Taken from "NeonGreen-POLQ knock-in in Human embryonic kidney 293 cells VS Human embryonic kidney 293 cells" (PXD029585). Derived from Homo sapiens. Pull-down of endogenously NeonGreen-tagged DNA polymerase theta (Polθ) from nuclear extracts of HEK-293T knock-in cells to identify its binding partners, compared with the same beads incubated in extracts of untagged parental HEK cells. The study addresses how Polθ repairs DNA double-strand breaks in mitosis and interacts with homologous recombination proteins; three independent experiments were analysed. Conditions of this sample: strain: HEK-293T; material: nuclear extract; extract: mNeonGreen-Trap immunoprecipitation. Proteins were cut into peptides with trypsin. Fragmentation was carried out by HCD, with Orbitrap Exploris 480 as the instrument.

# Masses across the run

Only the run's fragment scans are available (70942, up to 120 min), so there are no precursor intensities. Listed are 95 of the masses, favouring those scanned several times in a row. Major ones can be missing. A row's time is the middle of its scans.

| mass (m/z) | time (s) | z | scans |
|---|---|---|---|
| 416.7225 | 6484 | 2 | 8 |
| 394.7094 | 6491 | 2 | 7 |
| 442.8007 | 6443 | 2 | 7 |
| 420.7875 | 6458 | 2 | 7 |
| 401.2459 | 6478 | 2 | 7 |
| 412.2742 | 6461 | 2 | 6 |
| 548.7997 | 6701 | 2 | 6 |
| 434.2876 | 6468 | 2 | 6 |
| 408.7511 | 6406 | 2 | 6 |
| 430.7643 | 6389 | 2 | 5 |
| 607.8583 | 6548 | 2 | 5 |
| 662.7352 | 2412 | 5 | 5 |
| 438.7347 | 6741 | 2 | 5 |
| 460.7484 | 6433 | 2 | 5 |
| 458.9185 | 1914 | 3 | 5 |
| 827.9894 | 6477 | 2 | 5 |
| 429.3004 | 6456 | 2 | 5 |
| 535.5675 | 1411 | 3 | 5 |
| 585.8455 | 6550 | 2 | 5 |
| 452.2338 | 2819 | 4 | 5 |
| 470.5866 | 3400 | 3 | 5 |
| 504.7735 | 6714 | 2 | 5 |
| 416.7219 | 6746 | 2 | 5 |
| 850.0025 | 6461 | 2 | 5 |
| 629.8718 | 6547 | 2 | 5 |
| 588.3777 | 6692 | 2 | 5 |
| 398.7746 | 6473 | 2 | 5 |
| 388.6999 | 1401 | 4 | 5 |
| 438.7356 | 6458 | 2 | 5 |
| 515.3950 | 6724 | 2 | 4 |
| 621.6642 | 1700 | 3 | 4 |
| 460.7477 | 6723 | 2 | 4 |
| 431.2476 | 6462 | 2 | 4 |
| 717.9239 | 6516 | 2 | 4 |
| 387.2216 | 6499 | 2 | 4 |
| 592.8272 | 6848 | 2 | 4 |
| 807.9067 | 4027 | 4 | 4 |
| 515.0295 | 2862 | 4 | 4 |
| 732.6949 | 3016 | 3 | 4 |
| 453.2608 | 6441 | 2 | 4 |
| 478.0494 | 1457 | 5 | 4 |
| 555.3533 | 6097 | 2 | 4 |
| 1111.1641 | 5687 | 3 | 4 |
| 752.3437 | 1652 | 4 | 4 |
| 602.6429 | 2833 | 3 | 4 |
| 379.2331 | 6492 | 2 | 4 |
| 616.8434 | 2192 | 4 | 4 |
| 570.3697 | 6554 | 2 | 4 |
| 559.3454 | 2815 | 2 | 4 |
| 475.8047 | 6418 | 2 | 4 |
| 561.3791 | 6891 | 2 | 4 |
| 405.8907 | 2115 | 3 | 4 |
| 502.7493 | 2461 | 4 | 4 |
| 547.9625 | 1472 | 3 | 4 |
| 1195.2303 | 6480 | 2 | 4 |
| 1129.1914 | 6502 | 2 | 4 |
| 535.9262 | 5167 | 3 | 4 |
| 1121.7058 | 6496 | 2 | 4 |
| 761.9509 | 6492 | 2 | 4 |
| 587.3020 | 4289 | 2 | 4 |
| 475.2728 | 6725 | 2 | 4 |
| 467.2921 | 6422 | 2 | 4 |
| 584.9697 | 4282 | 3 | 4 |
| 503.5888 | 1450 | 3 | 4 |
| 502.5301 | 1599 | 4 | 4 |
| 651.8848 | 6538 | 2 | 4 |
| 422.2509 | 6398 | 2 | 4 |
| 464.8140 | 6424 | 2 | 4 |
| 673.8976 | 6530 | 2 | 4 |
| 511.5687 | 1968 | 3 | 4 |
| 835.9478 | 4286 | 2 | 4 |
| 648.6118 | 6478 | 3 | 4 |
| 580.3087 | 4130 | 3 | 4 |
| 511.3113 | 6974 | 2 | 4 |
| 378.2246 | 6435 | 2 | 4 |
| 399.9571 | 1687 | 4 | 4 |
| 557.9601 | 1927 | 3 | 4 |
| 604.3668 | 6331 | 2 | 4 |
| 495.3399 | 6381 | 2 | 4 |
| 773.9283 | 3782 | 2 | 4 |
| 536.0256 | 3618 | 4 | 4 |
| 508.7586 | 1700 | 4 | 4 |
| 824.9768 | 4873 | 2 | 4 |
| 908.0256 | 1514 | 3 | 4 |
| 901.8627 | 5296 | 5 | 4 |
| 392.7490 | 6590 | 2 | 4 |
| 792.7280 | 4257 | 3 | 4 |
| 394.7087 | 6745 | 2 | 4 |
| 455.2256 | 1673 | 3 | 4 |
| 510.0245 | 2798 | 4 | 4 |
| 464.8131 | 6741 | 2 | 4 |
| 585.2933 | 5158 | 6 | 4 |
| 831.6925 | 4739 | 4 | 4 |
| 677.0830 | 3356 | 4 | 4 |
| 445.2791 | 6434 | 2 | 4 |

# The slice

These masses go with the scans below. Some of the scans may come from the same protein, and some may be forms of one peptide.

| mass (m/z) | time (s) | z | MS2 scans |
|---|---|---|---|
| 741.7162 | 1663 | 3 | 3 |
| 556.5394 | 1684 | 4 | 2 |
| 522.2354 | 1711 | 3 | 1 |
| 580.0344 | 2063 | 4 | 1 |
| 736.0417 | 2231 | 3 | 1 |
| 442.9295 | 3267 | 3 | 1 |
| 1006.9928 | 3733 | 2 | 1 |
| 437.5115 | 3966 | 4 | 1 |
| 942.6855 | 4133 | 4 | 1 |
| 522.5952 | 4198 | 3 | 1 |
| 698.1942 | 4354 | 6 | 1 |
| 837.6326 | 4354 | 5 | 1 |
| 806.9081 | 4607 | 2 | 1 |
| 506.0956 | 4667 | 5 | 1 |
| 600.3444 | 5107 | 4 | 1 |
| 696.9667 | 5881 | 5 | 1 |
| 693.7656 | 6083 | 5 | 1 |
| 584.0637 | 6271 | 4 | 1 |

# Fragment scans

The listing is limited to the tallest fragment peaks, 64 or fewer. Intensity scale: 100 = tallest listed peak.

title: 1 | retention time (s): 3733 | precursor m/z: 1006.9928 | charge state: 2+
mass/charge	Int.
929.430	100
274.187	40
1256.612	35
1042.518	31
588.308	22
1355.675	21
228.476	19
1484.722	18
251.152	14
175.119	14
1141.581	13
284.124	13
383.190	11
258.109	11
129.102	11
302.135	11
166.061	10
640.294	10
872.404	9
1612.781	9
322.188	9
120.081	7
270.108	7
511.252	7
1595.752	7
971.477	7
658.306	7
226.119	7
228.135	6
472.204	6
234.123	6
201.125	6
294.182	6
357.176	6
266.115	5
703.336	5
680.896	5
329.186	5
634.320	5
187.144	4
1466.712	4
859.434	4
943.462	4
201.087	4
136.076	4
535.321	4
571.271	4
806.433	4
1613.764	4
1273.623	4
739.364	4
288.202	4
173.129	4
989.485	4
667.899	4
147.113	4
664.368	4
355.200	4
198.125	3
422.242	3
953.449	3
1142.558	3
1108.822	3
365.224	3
Leading candidate: EATVQEVDVIPEDGAADVR
Posterior probability: 99%
Peak labels: 175.119 = y1 | 274.187 = y2 | 588.308 = y6 | 703.336 = y7 | 929.430 = y9 | 1042.518 = y10 | 1141.581 = y11 | 1256.612 = y12 | 1355.675 = y13 | 1484.722 = y14 | 1612.781 = y15 | 201.087 = b2 | 302.135 = b3 | 658.306 = b6 | 872.404 = b8 | 971.477 = b9 | 1466.712 = y14-H2O | 1595.752 = y15-NH3 | 284.124 = b3-H2O | 383.190 = b4-H2O | 511.252 = b5-H2O | 640.294 = b6-H2O | 739.364 = b7-H2O | 953.449 = b9-H2O | 173.129 = internal TV-CO | 201.125 = internal TV | 228.135 = internal VQ | 258.109 = internal QE | 357.176 = internal VQE | 472.204 = internal QEVD

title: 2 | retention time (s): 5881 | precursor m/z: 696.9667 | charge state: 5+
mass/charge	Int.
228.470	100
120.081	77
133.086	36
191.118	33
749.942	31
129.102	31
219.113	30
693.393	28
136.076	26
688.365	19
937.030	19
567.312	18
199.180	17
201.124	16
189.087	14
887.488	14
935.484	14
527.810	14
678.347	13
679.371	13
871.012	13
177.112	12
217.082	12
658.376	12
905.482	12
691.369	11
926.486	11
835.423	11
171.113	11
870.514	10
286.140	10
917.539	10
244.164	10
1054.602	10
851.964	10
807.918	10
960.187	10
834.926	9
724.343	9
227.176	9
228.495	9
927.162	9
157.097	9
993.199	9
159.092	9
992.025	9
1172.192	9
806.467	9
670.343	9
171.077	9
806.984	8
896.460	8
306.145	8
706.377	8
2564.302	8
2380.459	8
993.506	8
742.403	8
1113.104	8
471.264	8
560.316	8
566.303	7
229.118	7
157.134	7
Leading candidate: AFSPTTVNTGRGM[Oxidation]EFEGAIIALFHLLATRTDK
Posterior probability: 90%
Peak labels: 691.369 = y6 | 917.539 = y8 | 1054.602 = y9 | 527.810 = y9 2+ | 693.393 = y12 2+ | 749.942 = y13 2+ | 806.467 = y14 2+ | 870.514 = y16 2+ | 926.486 = y25 3+ | 993.199 = y27 3+ | 219.113 = b2 | 306.145 = b3 | 2564.302 = b24 | 129.102 = y1-H2O | 724.343 = b14-H2O 2+ | 191.118 = a2 | 286.140 = internal SPT | 120.081 = imm. F | 871.012 = y16 2+ isotope

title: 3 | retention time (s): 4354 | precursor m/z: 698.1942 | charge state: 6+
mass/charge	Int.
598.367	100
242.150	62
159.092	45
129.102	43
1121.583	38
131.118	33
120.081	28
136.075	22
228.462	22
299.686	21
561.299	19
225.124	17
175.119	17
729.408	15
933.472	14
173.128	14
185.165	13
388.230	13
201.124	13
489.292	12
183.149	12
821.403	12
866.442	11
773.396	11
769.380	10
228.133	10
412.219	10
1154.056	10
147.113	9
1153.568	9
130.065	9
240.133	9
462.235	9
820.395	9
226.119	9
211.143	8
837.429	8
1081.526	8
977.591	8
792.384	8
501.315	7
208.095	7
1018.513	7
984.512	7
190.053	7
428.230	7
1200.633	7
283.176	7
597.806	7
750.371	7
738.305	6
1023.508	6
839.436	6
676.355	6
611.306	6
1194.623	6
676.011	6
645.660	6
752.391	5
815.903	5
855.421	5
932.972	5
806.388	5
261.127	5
Leading candidate: LQWPGKEPQVTFPIKEPSCSSLWTSHVPASHMPLAAAR
Posterior probability: 90%
Peak labels: 175.119 = y1 | 388.230 = y4 | 501.315 = y5 | 598.367 = y6 | 299.686 = y6 2+ | 729.408 = y7 | 1121.583 = y11 | 561.299 = y11 2+ | 773.396 = y15 2+ | 866.442 = y16 2+ | 1153.568 = y22 2+ | 769.380 = y22 3+ | 242.150 = b2 | 428.230 = b3 | 839.436 = b7 | 225.124 = b2-NH3 | 173.128 = internal VT-CO | 183.149 = internal PI-CO | 201.124 = internal VT | 211.143 = internal PI | 226.119 = internal PQ | 228.133 = internal QV | 283.176 = internal PGK | 412.219 = internal PGKE | 120.081 = imm. F | 159.092 = imm. W

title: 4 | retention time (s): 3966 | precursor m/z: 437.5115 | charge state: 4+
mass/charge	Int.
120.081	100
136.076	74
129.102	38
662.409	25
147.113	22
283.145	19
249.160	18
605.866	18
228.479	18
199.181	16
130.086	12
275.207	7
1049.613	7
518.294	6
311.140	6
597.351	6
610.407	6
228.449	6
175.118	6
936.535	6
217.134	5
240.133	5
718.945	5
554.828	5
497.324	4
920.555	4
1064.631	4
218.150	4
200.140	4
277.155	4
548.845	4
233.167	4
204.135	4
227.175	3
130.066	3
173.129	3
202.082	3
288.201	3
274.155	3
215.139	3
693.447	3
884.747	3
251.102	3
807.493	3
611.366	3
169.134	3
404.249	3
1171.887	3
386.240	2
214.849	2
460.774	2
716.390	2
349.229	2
Leading candidate: FYLLNIRLPVNEKK
Posterior probability: 99%
Peak labels: 147.113 = y1 | 275.207 = y2 | 404.249 = y3 | 518.294 = y4 | 548.845 = y9 2+ | 605.866 = y10 2+ | 662.409 = y11 2+ | 718.945 = y12 2+ | 311.140 = b2 | 460.774 = b7 2+ | 129.102 = y1-H2O | 130.086 = y1-NH3 | 386.240 = y3-H2O | 597.351 = y10-NH3 2+ | 283.145 = a2 | 199.181 = internal LL-CO | 227.175 = internal LL | 249.160 = internal YL-CO | 277.155 = internal YL | 120.081 = imm. F | 136.076 = imm. Y

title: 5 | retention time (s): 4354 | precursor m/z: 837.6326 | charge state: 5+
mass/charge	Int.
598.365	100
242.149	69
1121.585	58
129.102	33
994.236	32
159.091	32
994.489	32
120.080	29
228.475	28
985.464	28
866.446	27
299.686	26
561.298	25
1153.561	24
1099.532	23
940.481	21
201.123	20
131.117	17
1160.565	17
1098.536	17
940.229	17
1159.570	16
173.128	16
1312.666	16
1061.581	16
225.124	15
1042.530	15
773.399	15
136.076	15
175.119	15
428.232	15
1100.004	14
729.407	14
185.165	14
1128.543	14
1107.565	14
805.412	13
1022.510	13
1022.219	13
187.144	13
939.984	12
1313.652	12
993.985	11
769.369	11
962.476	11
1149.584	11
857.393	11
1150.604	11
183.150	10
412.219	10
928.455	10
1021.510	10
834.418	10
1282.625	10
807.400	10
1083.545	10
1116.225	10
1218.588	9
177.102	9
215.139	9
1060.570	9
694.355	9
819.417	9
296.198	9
Same neutral mass as scan 3, at another charge and at about the same time. Shared peaks include scan 3's y6 2+, y7, y11, y11 2+, y15 2+, y16 2+, y22 2+ and y22 3+.
Leading candidate: LQWPGKEPQVTFPIKEPSCSSLWTSHVPASHMPLAAAR
Posterior probability: 90%
Peak labels: 175.119 = y1 | 598.365 = y6 | 299.686 = y6 2+ | 729.407 = y7 | 1121.585 = y11 | 561.298 = y11 2+ | 773.399 = y15 2+ | 866.446 = y16 2+ | 1153.561 = y22 2+ | 769.369 = y22 3+ | 242.149 = b2 | 428.232 = b3 | 1083.545 = b19 2+ | 1313.652 = b36 3+ | 225.124 = b2-NH3 | 173.128 = internal VT-CO | 201.123 = internal VT | 412.219 = internal PGKE | 120.080 = imm. F | 159.091 = imm. W

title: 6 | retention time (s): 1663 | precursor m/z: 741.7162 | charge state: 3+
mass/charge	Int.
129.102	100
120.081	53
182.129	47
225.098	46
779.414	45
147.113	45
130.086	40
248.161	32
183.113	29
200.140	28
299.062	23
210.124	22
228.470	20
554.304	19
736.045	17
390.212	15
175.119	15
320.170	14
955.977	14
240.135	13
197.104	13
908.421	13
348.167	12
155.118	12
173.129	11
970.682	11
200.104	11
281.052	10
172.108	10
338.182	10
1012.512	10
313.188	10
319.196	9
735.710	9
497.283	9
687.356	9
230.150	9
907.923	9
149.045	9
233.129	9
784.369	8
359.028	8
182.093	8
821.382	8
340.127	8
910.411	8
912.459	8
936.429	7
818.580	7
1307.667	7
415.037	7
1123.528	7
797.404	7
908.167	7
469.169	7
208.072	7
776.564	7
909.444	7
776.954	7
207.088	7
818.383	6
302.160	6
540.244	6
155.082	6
Leading candidate: QALSTETGKGKDVEPQGPPAGR
Posterior probability: 90%
Peak labels: 175.119 = y1 | 497.283 = y5 | 554.304 = y6 | 779.414 = y8 | 390.212 = y8 2+ | 1307.667 = y13 | 955.977 = y19 2+ | 1012.512 = y20 2+ | 200.104 = b2 | 313.188 = b3 | 912.459 = b18 2+ | 182.093 = b2-H2O | 172.108 = a2 | 735.710 = parent-H2O 3+ | 736.045 = parent-NH3 3+

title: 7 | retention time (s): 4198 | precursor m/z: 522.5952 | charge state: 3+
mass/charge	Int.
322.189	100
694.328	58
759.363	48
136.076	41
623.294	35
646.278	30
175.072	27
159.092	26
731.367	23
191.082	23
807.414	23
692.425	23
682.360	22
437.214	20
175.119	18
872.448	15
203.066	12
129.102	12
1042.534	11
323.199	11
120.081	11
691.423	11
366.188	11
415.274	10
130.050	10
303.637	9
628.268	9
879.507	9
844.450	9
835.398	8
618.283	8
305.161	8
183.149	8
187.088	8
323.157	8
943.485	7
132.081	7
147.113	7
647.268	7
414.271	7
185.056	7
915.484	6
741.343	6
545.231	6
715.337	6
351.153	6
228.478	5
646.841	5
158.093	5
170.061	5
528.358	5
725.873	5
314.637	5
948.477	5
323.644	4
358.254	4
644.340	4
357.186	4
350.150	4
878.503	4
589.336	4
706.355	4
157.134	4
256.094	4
Leading candidate: DSADRTIIAWDFR
Posterior probability: 99%
Peak labels: 175.119 = y1 | 322.189 = y2 | 437.214 = y3 | 623.294 = y4 | 694.328 = y5 | 807.414 = y6 | 646.841 = y10 2+ | 682.360 = y11 2+ | 725.873 = y12 2+ | 203.066 = b2 | 545.231 = b5 | 646.278 = b6 | 323.644 = b6 2+ | 759.363 = b7 | 872.448 = b8 | 943.485 = b9 | 158.093 = y1-NH3 | 305.161 = y2-NH3 | 303.637 = y4-NH3 2+ | 185.056 = b2-H2O | 256.094 = b3-H2O | 628.268 = b6-H2O | 314.637 = b6-H2O 2+ | 175.072 = a2 | 618.283 = a6 | 731.367 = a7 | 844.450 = a8 | 915.484 = a9 | 120.081 = imm. F | 159.092 = imm. W

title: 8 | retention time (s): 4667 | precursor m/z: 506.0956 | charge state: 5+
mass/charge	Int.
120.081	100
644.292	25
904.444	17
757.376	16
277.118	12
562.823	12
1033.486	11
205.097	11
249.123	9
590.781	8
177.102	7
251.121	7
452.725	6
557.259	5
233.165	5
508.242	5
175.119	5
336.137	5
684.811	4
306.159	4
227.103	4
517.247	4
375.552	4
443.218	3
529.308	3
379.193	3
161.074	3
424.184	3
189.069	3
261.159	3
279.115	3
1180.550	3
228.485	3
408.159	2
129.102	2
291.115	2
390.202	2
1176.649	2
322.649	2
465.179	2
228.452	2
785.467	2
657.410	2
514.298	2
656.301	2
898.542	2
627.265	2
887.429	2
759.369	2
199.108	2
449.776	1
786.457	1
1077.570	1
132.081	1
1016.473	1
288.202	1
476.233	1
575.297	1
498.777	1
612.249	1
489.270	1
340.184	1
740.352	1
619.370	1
Leading candidate: FLEVIKPFCVILPEIQKPERK
Posterior probability: 99%
Peak labels: 529.308 = y4 | 785.467 = y6 | 898.542 = y7 | 449.776 = y7 2+ | 514.298 = y8 2+ | 562.823 = y9 2+ | 375.552 = y9 3+ | 619.370 = y10 2+ | 261.159 = b2 | 390.202 = b3 | 489.270 = b4 | 1077.570 = b9 | 1176.649 = b10 | 129.102 = y1-H2O | 233.165 = a2 | 340.184 = internal LPE | 476.233 = internal KPFC | 120.081 = imm. F

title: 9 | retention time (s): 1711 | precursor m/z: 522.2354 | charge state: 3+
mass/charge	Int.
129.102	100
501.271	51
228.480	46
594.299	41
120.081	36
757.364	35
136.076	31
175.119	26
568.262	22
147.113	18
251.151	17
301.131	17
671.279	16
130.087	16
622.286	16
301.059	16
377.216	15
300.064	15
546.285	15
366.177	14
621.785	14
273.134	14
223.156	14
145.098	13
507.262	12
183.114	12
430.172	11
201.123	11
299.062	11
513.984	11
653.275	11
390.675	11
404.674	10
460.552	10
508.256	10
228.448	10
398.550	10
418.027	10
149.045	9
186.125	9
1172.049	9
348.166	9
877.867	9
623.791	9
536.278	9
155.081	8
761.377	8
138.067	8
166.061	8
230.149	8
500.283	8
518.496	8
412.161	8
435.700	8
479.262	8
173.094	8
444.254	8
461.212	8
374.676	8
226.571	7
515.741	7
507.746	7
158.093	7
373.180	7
Leading candidate: HYEPGSHYSGFAGR
Posterior probability: 99%
Peak labels: 175.119 = y1 | 507.262 = y5 | 594.299 = y6 | 757.364 = y7 | 568.262 = y11 2+ | 301.131 = b2 | 430.172 = b3 | 671.279 = b6 | 404.674 = b7 2+ | 158.093 = y1-NH3 | 623.791 = y12-H2O 2+ | 412.161 = b3-H2O | 653.275 = b6-H2O | 273.134 = a2 | 120.081 = imm. F | 136.076 = imm. Y

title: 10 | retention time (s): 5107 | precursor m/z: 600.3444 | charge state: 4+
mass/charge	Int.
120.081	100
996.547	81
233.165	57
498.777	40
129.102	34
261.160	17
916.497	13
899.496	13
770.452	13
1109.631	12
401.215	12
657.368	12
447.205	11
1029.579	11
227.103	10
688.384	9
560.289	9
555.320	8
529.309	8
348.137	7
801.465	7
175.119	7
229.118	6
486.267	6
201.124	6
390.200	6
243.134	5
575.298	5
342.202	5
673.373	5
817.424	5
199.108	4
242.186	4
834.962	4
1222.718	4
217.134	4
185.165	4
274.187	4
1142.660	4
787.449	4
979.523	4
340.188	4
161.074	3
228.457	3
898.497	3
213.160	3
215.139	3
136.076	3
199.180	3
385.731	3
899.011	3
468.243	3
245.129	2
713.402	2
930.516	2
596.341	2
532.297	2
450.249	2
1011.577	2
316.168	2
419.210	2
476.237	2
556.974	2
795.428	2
Relative to scan 8, the neutral mass is about 128.09 Da lighter. Recurring here: that scan's b2 and b3. Moved by the same mass, divided by the ion's charge: scan 8's y4 to 401.215 (y3 here), y6 to 657.368 (y5 here), y7 to 770.452 (y6 here), y7 2+ to 385.731 (y6 2+ here), y8 2+ to 450.249 (y7 2+ here).
Leading candidate: FLEVIKPFCVILPEIQKPER
Posterior probability: 99%
Peak labels: 175.119 = y1 | 401.215 = y3 | 529.309 = y4 | 657.368 = y5 | 770.452 = y6 | 385.731 = y6 2+ | 899.496 = y7 | 450.249 = y7 2+ | 996.547 = y8 | 498.777 = y8 2+ | 1109.631 = y9 | 555.320 = y9 2+ | 1222.718 = y10 | 834.962 = y14 2+ | 556.974 = y14 3+ | 899.011 = y15 2+ | 713.402 = y18 3+ | 261.160 = b2 | 390.200 = b3 | 979.523 = y8-NH3 | 233.165 = a2 | 185.165 = internal VI-CO | 199.108 = internal PE-CO | 201.124 = internal EV-CO | 213.160 = internal VI | 215.139 = internal LE-CO | 217.134 = internal PF-CO | 227.103 = internal PE | 229.118 = internal EV | 242.186 = internal IK | 243.134 = internal LE | 245.129 = internal PF | 316.168 = internal CVI | 340.188 = internal LPE | 342.202 = internal LEV | 348.137 = internal PFC | 447.205 = internal PFCV | 468.243 = internal PEIQ | 476.237 = internal KPFC | 560.289 = internal PFCVI | 596.341 = internal PEIQK | 673.373 = internal PFCVIL | 120.081 = imm. F

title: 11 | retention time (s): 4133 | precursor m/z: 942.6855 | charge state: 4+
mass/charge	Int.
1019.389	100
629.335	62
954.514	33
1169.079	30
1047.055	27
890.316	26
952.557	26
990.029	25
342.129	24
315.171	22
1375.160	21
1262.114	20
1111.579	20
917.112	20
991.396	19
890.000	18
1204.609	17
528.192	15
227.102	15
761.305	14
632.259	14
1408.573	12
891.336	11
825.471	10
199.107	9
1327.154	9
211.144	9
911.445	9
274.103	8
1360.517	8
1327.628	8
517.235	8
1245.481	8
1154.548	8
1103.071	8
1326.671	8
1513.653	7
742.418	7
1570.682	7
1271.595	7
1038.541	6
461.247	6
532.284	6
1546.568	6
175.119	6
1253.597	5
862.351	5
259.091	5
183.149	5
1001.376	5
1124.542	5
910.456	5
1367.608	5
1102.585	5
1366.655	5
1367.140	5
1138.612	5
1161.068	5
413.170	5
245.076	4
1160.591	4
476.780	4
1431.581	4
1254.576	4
Leading candidate: SRTGDDEEEPEDADENAEEELLRGEPLLPAGTQR
Posterior probability: 99%
Peak labels: 175.119 = y1 | 461.247 = y4 | 532.284 = y5 | 629.335 = y6 | 315.171 = y6 2+ | 742.418 = y7 | 952.557 = y9 | 476.780 = y9 2+ | 1138.612 = y11 | 825.471 = y15 2+ | 890.000 = y16 2+ | 954.514 = y17 2+ | 990.029 = y18 2+ | 1047.055 = y19 2+ | 1111.579 = y20 2+ | 1169.079 = y21 2+ | 1204.609 = y22 2+ | 1262.114 = y23 2+ | 1375.160 = y25 2+ | 917.112 = y25 3+ | 517.235 = b5 | 632.259 = b6 | 761.305 = b7 | 1019.389 = b9 | 1245.481 = b11 | 1360.517 = b12 | 1546.568 = b14 | 1408.573 = b25 2+ | 1513.653 = b27 2+ | 1038.541 = y19-NH3 2+ | 1103.071 = y20-NH3 2+ | 1160.591 = y21-NH3 2+ | 1253.597 = y23-NH3 2+ | 1366.655 = y25-NH3 2+ | 1001.376 = b9-H2O | 991.396 = a9 | 183.149 = internal PL-CO | 199.107 = internal EP-CO | 211.144 = internal PL | 227.102 = internal EP | 245.076 = internal DE | 259.091 = internal EE | 274.103 = internal TGD | 342.129 = internal PED | 528.192 = internal PEDAD

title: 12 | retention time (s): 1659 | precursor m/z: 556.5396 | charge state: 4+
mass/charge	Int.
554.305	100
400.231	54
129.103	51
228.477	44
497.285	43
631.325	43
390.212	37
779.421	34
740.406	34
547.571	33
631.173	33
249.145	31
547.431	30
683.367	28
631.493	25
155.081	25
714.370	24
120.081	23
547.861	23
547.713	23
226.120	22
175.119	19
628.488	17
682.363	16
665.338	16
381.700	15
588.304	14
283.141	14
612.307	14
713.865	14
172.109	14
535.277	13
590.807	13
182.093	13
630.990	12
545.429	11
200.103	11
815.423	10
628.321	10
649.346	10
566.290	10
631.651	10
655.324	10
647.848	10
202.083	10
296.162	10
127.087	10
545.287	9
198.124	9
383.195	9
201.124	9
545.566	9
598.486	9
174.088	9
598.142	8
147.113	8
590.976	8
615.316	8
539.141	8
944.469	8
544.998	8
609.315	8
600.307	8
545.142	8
The same neutral mass as scan 6, at another charge and at about the same time. Recurring here: scan 6's b2, y1, y5, y6, y8 and y8 2+.
Leading candidate: QALSTETGKGKDVEPQGPPAGR
Posterior probability: 90%
Peak labels: 175.119 = y1 | 400.231 = y4 | 497.285 = y5 | 249.145 = y5 2+ | 554.305 = y6 | 682.363 = y7 | 779.421 = y8 | 390.212 = y8 2+ | 200.103 = b2 | 665.338 = y7-NH3 | 381.700 = y8-NH3 2+ | 182.093 = b2-H2O | 296.162 = b3-NH3 | 383.195 = b4-NH3 | 649.346 = b13-H2O 2+ | 713.865 = b14-H2O 2+ | 172.109 = a2 | 226.120 = internal PAG | 283.141 = internal PQG | 714.370 = b14-H2O 2+ isotope

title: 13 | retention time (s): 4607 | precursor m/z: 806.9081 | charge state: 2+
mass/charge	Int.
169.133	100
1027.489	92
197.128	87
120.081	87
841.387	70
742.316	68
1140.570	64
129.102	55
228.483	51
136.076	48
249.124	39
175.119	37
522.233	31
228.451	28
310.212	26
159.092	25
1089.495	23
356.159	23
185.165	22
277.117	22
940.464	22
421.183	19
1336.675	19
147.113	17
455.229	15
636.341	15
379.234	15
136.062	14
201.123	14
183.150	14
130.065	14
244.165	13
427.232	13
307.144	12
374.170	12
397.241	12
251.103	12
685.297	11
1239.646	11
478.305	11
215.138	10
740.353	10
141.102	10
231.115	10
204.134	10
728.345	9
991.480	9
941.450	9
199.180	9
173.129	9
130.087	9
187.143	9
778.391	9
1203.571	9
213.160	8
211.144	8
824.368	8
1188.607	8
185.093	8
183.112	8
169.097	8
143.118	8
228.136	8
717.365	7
Leading candidate: EFPVISVVGYTNCGK
Posterior probability: 99%
Peak labels: 147.113 = y1 | 204.134 = y2 | 307.144 = y3 | 421.183 = y4 | 522.233 = y5 | 685.297 = y6 | 742.316 = y7 | 841.387 = y8 | 940.464 = y9 | 1027.489 = y10 | 1140.570 = y11 | 1239.646 = y12 | 277.117 = b2 | 374.170 = b3 | 129.102 = y1-H2O | 130.087 = y1-NH3 | 824.368 = y8-NH3 | 356.159 = b3-H2O | 455.229 = b4-H2O | 249.124 = a2 | 169.133 = internal PV-CO | 173.129 = internal IS-CO | 183.112 = internal IS-H2O | 185.165 = internal VI-CO | 197.128 = internal PV | 201.123 = internal IS | 213.160 = internal VI | 310.212 = internal PVI | 120.081 = imm. F | 136.076 = imm. Y

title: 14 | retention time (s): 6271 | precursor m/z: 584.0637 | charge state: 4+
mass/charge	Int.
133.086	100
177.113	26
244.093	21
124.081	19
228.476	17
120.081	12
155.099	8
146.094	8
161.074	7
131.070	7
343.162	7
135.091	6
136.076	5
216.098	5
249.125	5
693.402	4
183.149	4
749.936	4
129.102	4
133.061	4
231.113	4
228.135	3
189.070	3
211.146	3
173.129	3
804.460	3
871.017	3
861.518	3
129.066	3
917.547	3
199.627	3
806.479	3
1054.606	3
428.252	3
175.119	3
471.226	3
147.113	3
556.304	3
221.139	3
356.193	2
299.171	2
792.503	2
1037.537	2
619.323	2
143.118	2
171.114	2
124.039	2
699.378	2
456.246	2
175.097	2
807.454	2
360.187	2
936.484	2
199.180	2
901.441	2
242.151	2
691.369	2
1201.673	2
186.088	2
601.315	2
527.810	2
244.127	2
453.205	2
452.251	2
Compared with scan 2, this peptide measures about 1147.57 Da lighter. The peaks in common include that scan's y6, y8, y9, y9 2+, y12 2+, y13 2+ and y14 2+.
Leading candidate: GMEFEGAIIALFHLLATRTDK
Posterior probability: 90%
Peak labels: 147.113 = y1 | 691.369 = y6 | 804.460 = y7 | 917.547 = y8 | 1054.606 = y9 | 527.810 = y9 2+ | 1201.673 = y10 | 693.402 = y12 2+ | 749.936 = y13 2+ | 806.479 = y14 2+ | 189.070 = b2 | 129.102 = y1-H2O | 244.127 = y2-H2O | 861.518 = y16-H2O 2+ | 161.074 = a2 | 120.081 = imm. F

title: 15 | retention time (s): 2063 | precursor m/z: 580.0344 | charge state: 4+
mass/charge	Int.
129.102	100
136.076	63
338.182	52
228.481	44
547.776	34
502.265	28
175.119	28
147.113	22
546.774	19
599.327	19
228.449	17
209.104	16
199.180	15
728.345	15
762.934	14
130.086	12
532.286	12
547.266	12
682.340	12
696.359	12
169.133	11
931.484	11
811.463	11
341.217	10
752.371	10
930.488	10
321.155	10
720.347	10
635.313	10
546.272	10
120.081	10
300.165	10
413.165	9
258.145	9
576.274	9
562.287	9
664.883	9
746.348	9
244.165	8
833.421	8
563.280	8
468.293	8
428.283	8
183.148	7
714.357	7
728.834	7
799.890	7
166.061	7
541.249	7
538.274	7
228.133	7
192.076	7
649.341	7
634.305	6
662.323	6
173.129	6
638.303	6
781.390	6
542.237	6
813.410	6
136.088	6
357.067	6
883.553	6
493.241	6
Leading candidate: AHNLNVHM[Oxidation]SMVHPLTQTQDK
Posterior probability: 45%
Competing matches: AHNLNVHMSM[Oxidation]VHPLTQTQDK [45%]
These differ only in where the modification sits.
Peak labels (best match): 147.113 = y1 | 720.347 = y6 | 833.421 = y7 | 930.488 = y8 | 209.104 = b2 | 649.341 = b6 | 129.102 = y1-H2O | 130.086 = y1-NH3 | 931.484 = y8 isotope

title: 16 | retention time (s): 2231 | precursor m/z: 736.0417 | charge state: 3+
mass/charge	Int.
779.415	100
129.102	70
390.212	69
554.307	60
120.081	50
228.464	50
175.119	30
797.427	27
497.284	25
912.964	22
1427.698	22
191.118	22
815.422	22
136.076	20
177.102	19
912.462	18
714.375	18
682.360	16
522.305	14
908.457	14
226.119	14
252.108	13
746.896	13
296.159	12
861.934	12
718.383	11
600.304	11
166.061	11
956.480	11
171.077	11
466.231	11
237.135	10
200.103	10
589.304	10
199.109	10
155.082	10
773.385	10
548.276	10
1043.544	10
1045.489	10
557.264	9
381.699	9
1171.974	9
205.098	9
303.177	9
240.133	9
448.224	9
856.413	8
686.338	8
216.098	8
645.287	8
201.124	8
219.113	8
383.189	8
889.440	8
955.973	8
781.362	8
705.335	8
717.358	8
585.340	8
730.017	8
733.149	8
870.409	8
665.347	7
Relative to scan 6, the neutral mass is about 17.02 Da lighter. Recurring here: that scan's y1, y5, y6, y8, y8 2+ and y19 2+. Moved by the same mass: that scan's b3 to 296.159.
Leading candidate: [Gln->pyro-Glu]-QALSTETGKGKDVEPQGPPAGR
Posterior probability: 99%
Peak labels: 175.119 = y1 | 303.177 = y3 | 497.284 = y5 | 554.307 = y6 | 682.360 = y7 | 779.415 = y8 | 390.212 = y8 2+ | 908.457 = y9 | 718.383 = y14 2+ | 746.896 = y15 2+ | 797.427 = y16 2+ | 861.934 = y17 2+ | 912.462 = y18 2+ | 955.973 = y19 2+ | 296.159 = b3 | 383.189 = b4 | 956.480 = b10 | 600.304 = b12 2+ | 1427.698 = b14 | 665.347 = y7-NH3 | 381.699 = y8-NH3 2+ | 466.231 = b5-H2O | 705.335 = b14-H2O 2+ | 155.082 = a2 | 201.124 = internal LS | 226.119 = internal PQ | 912.964 = y18 2+ isotope

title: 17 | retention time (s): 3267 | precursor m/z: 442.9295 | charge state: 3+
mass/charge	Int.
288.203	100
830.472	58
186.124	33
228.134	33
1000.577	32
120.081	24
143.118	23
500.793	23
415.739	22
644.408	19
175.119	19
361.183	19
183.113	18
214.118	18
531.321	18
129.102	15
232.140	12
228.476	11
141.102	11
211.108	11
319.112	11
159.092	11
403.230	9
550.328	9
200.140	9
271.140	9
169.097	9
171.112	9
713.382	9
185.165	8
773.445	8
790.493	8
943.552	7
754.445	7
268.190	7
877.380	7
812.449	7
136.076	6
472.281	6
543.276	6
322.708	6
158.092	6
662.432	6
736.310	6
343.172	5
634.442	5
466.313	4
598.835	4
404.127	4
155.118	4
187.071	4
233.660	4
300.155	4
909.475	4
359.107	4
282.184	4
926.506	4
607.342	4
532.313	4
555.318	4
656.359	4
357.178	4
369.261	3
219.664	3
Leading candidate: INVGIGEIKDIR
Posterior probability: 99%
Peak labels: 175.119 = y1 | 288.203 = y2 | 403.230 = y3 | 531.321 = y4 | 644.408 = y5 | 322.708 = y5 2+ | 773.445 = y6 | 830.472 = y7 | 415.739 = y7 2+ | 943.552 = y8 | 472.281 = y8 2+ | 1000.577 = y9 | 500.793 = y9 2+ | 550.328 = y10 2+ | 607.342 = y11 2+ | 228.134 = b2 | 158.092 = y1-NH3 | 598.835 = y11-NH3 2+ | 211.108 = b2-NH3 | 200.140 = a2 | 143.118 = internal GI-CO | 171.112 = internal GI | 186.124 = internal NV-CO | 187.071 = internal GE | 214.118 = internal NV | 271.140 = internal NVG | 300.155 = internal IGE | 357.178 = internal GIGE

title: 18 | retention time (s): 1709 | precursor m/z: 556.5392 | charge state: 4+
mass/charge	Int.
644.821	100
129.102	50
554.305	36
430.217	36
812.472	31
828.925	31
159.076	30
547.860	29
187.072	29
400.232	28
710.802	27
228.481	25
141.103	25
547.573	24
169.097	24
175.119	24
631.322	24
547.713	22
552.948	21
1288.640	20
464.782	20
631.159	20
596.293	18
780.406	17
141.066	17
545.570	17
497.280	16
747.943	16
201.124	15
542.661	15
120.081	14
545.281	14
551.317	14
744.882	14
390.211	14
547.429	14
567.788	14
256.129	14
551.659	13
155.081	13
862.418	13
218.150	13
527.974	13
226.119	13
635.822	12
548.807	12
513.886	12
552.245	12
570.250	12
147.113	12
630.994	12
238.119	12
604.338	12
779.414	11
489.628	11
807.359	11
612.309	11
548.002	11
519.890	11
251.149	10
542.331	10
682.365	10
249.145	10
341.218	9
The same neutral mass as scan 6, at another charge. Recurring here: scan 6's y1, y5, y6, y8 and y8 2+.
Leading candidate: QALSTETGKGKDVEPQGPPAGR
Posterior probability: 90%
Peak labels: 175.119 = y1 | 400.232 = y4 | 497.280 = y5 | 249.145 = y5 2+ | 554.305 = y6 | 682.365 = y7 | 779.414 = y8 | 390.211 = y8 2+

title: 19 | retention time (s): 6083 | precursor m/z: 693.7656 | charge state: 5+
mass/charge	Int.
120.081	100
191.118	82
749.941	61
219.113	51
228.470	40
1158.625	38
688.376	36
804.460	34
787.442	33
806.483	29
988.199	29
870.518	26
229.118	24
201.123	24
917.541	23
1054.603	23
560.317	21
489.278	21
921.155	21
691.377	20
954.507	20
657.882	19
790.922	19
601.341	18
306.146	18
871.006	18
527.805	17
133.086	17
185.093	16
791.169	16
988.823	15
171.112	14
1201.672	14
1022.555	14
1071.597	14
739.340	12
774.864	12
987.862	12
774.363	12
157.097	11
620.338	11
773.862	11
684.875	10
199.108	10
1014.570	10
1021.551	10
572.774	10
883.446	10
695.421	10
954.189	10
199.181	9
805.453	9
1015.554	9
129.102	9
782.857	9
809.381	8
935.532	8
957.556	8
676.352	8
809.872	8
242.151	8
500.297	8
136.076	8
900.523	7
Relative to scan 2, this peptide measures about 16.01 Da lighter. The peaks in common include that scan's b3, y6, y8, y9, y9 2+, y13 2+, y14 2+ and y16 2+. Moved by the same mass, divided by the ion's charge: scan 2's y25 3+ to 921.155, y27 3+ to 987.862.
Leading candidate: AFSPTTVNTGRGMEFEGAIIALFHLLATRTDK
Posterior probability: 99%
Peak labels: 620.338 = y5 | 691.377 = y6 | 804.460 = y7 | 917.541 = y8 | 1054.603 = y9 | 527.805 = y9 2+ | 1201.672 = y10 | 601.341 = y10 2+ | 657.882 = y11 2+ | 749.941 = y13 2+ | 500.297 = y13 3+ | 806.483 = y14 2+ | 870.518 = y16 2+ | 921.155 = y25 3+ | 987.862 = y27 3+ | 1021.551 = y28 3+ | 219.113 = b2 | 306.146 = b3 | 129.102 = y1-H2O | 900.523 = y8-NH3 | 191.118 = a2 | 157.097 = internal SP-CO | 171.112 = internal PT-CO | 185.093 = internal SP | 199.108 = internal PT | 201.123 = internal TV | 242.151 = internal GAI | 120.081 = imm. F | 988.199 = y27 3+ isotope

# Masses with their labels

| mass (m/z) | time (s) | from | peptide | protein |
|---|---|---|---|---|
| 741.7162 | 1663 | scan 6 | QALSTETGKGKDVEPQGPPAGR | WDR25 |
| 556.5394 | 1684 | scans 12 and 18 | QALSTETGKGKDVEPQGPPAGR | WDR25 |
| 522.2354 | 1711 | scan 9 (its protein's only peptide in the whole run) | HYEPGSHYSGFAGR | CYB5D2 (rests on one peptide) |
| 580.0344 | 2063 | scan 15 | AHNLNVHM[Oxidation]SMVHPLTQTQDK (site uncertain) | ZNF276 |
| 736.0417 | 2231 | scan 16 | [Gln->pyro-Glu]-QALSTETGKGKDVEPQGPPAGR | WDR25 |
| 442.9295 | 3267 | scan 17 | INVGIGEIKDIR | WLS |
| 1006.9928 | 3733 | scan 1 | EATVQEVDVIPEDGAADVR | GTPBP6 |
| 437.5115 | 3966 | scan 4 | FYLLNIRLPVNEKK | WLS |
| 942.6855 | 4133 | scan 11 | SRTGDDEEEPEDADENAEEELLRGEPLLPAGTQR | GTPBP6 |
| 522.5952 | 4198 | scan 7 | DSADRTIIAWDFR | WDR25 |
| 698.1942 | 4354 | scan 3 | LQWPGKEPQVTFPIKEPSCSSLWTSHVPASHMPLAAAR | WDR25 |
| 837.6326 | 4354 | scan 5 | LQWPGKEPQVTFPIKEPSCSSLWTSHVPASHMPLAAAR | WDR25 |
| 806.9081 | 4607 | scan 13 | EFPVISVVGYTNCGK | GTPBP6 |
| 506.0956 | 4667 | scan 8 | FLEVIKPFCVILPEIQKPERK | SEC61A1 |
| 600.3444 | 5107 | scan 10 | FLEVIKPFCVILPEIQKPER | SEC61A1 |
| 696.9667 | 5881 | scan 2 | AFSPTTVNTGRGM[Oxidation]EFEGAIIALFHLLATRTDK | SEC61A1 |
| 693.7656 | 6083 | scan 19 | AFSPTTVNTGRGMEFEGAIIALFHLLATRTDK | SEC61A1 |
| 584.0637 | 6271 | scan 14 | GMEFEGAIIALFHLLATRTDK | SEC61A1 |

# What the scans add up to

- Scans 1, 11 and 13: 3 peptides of Putative GTP-binding protein 6 (GTPBP6, O43824). These scans cover residues 64-97, 293-307 and 481-499 of its 516 residues.
- Scans 2, 8, 10, 14 and 19: 4 peptides of Protein transport protein Sec61 subunit alpha isoform 1 (SEC61A1, P61619). These scans cover residues 5-25 and 195-226 of its 476 residues.
- Scans 3, 5, 6, 7, 12, 16 and 18: 3 peptides of WD repeat-containing protein 25 (WDR25, Q64LD2). These scans cover residues 96-133, 185-206 and 401-413 of its 544 residues.
- Scans 4 and 17: 2 peptides of Protein wntless homolog (WLS, Q5T9L3). These scans cover residues 194-207 and 209-220 of its 541 residues.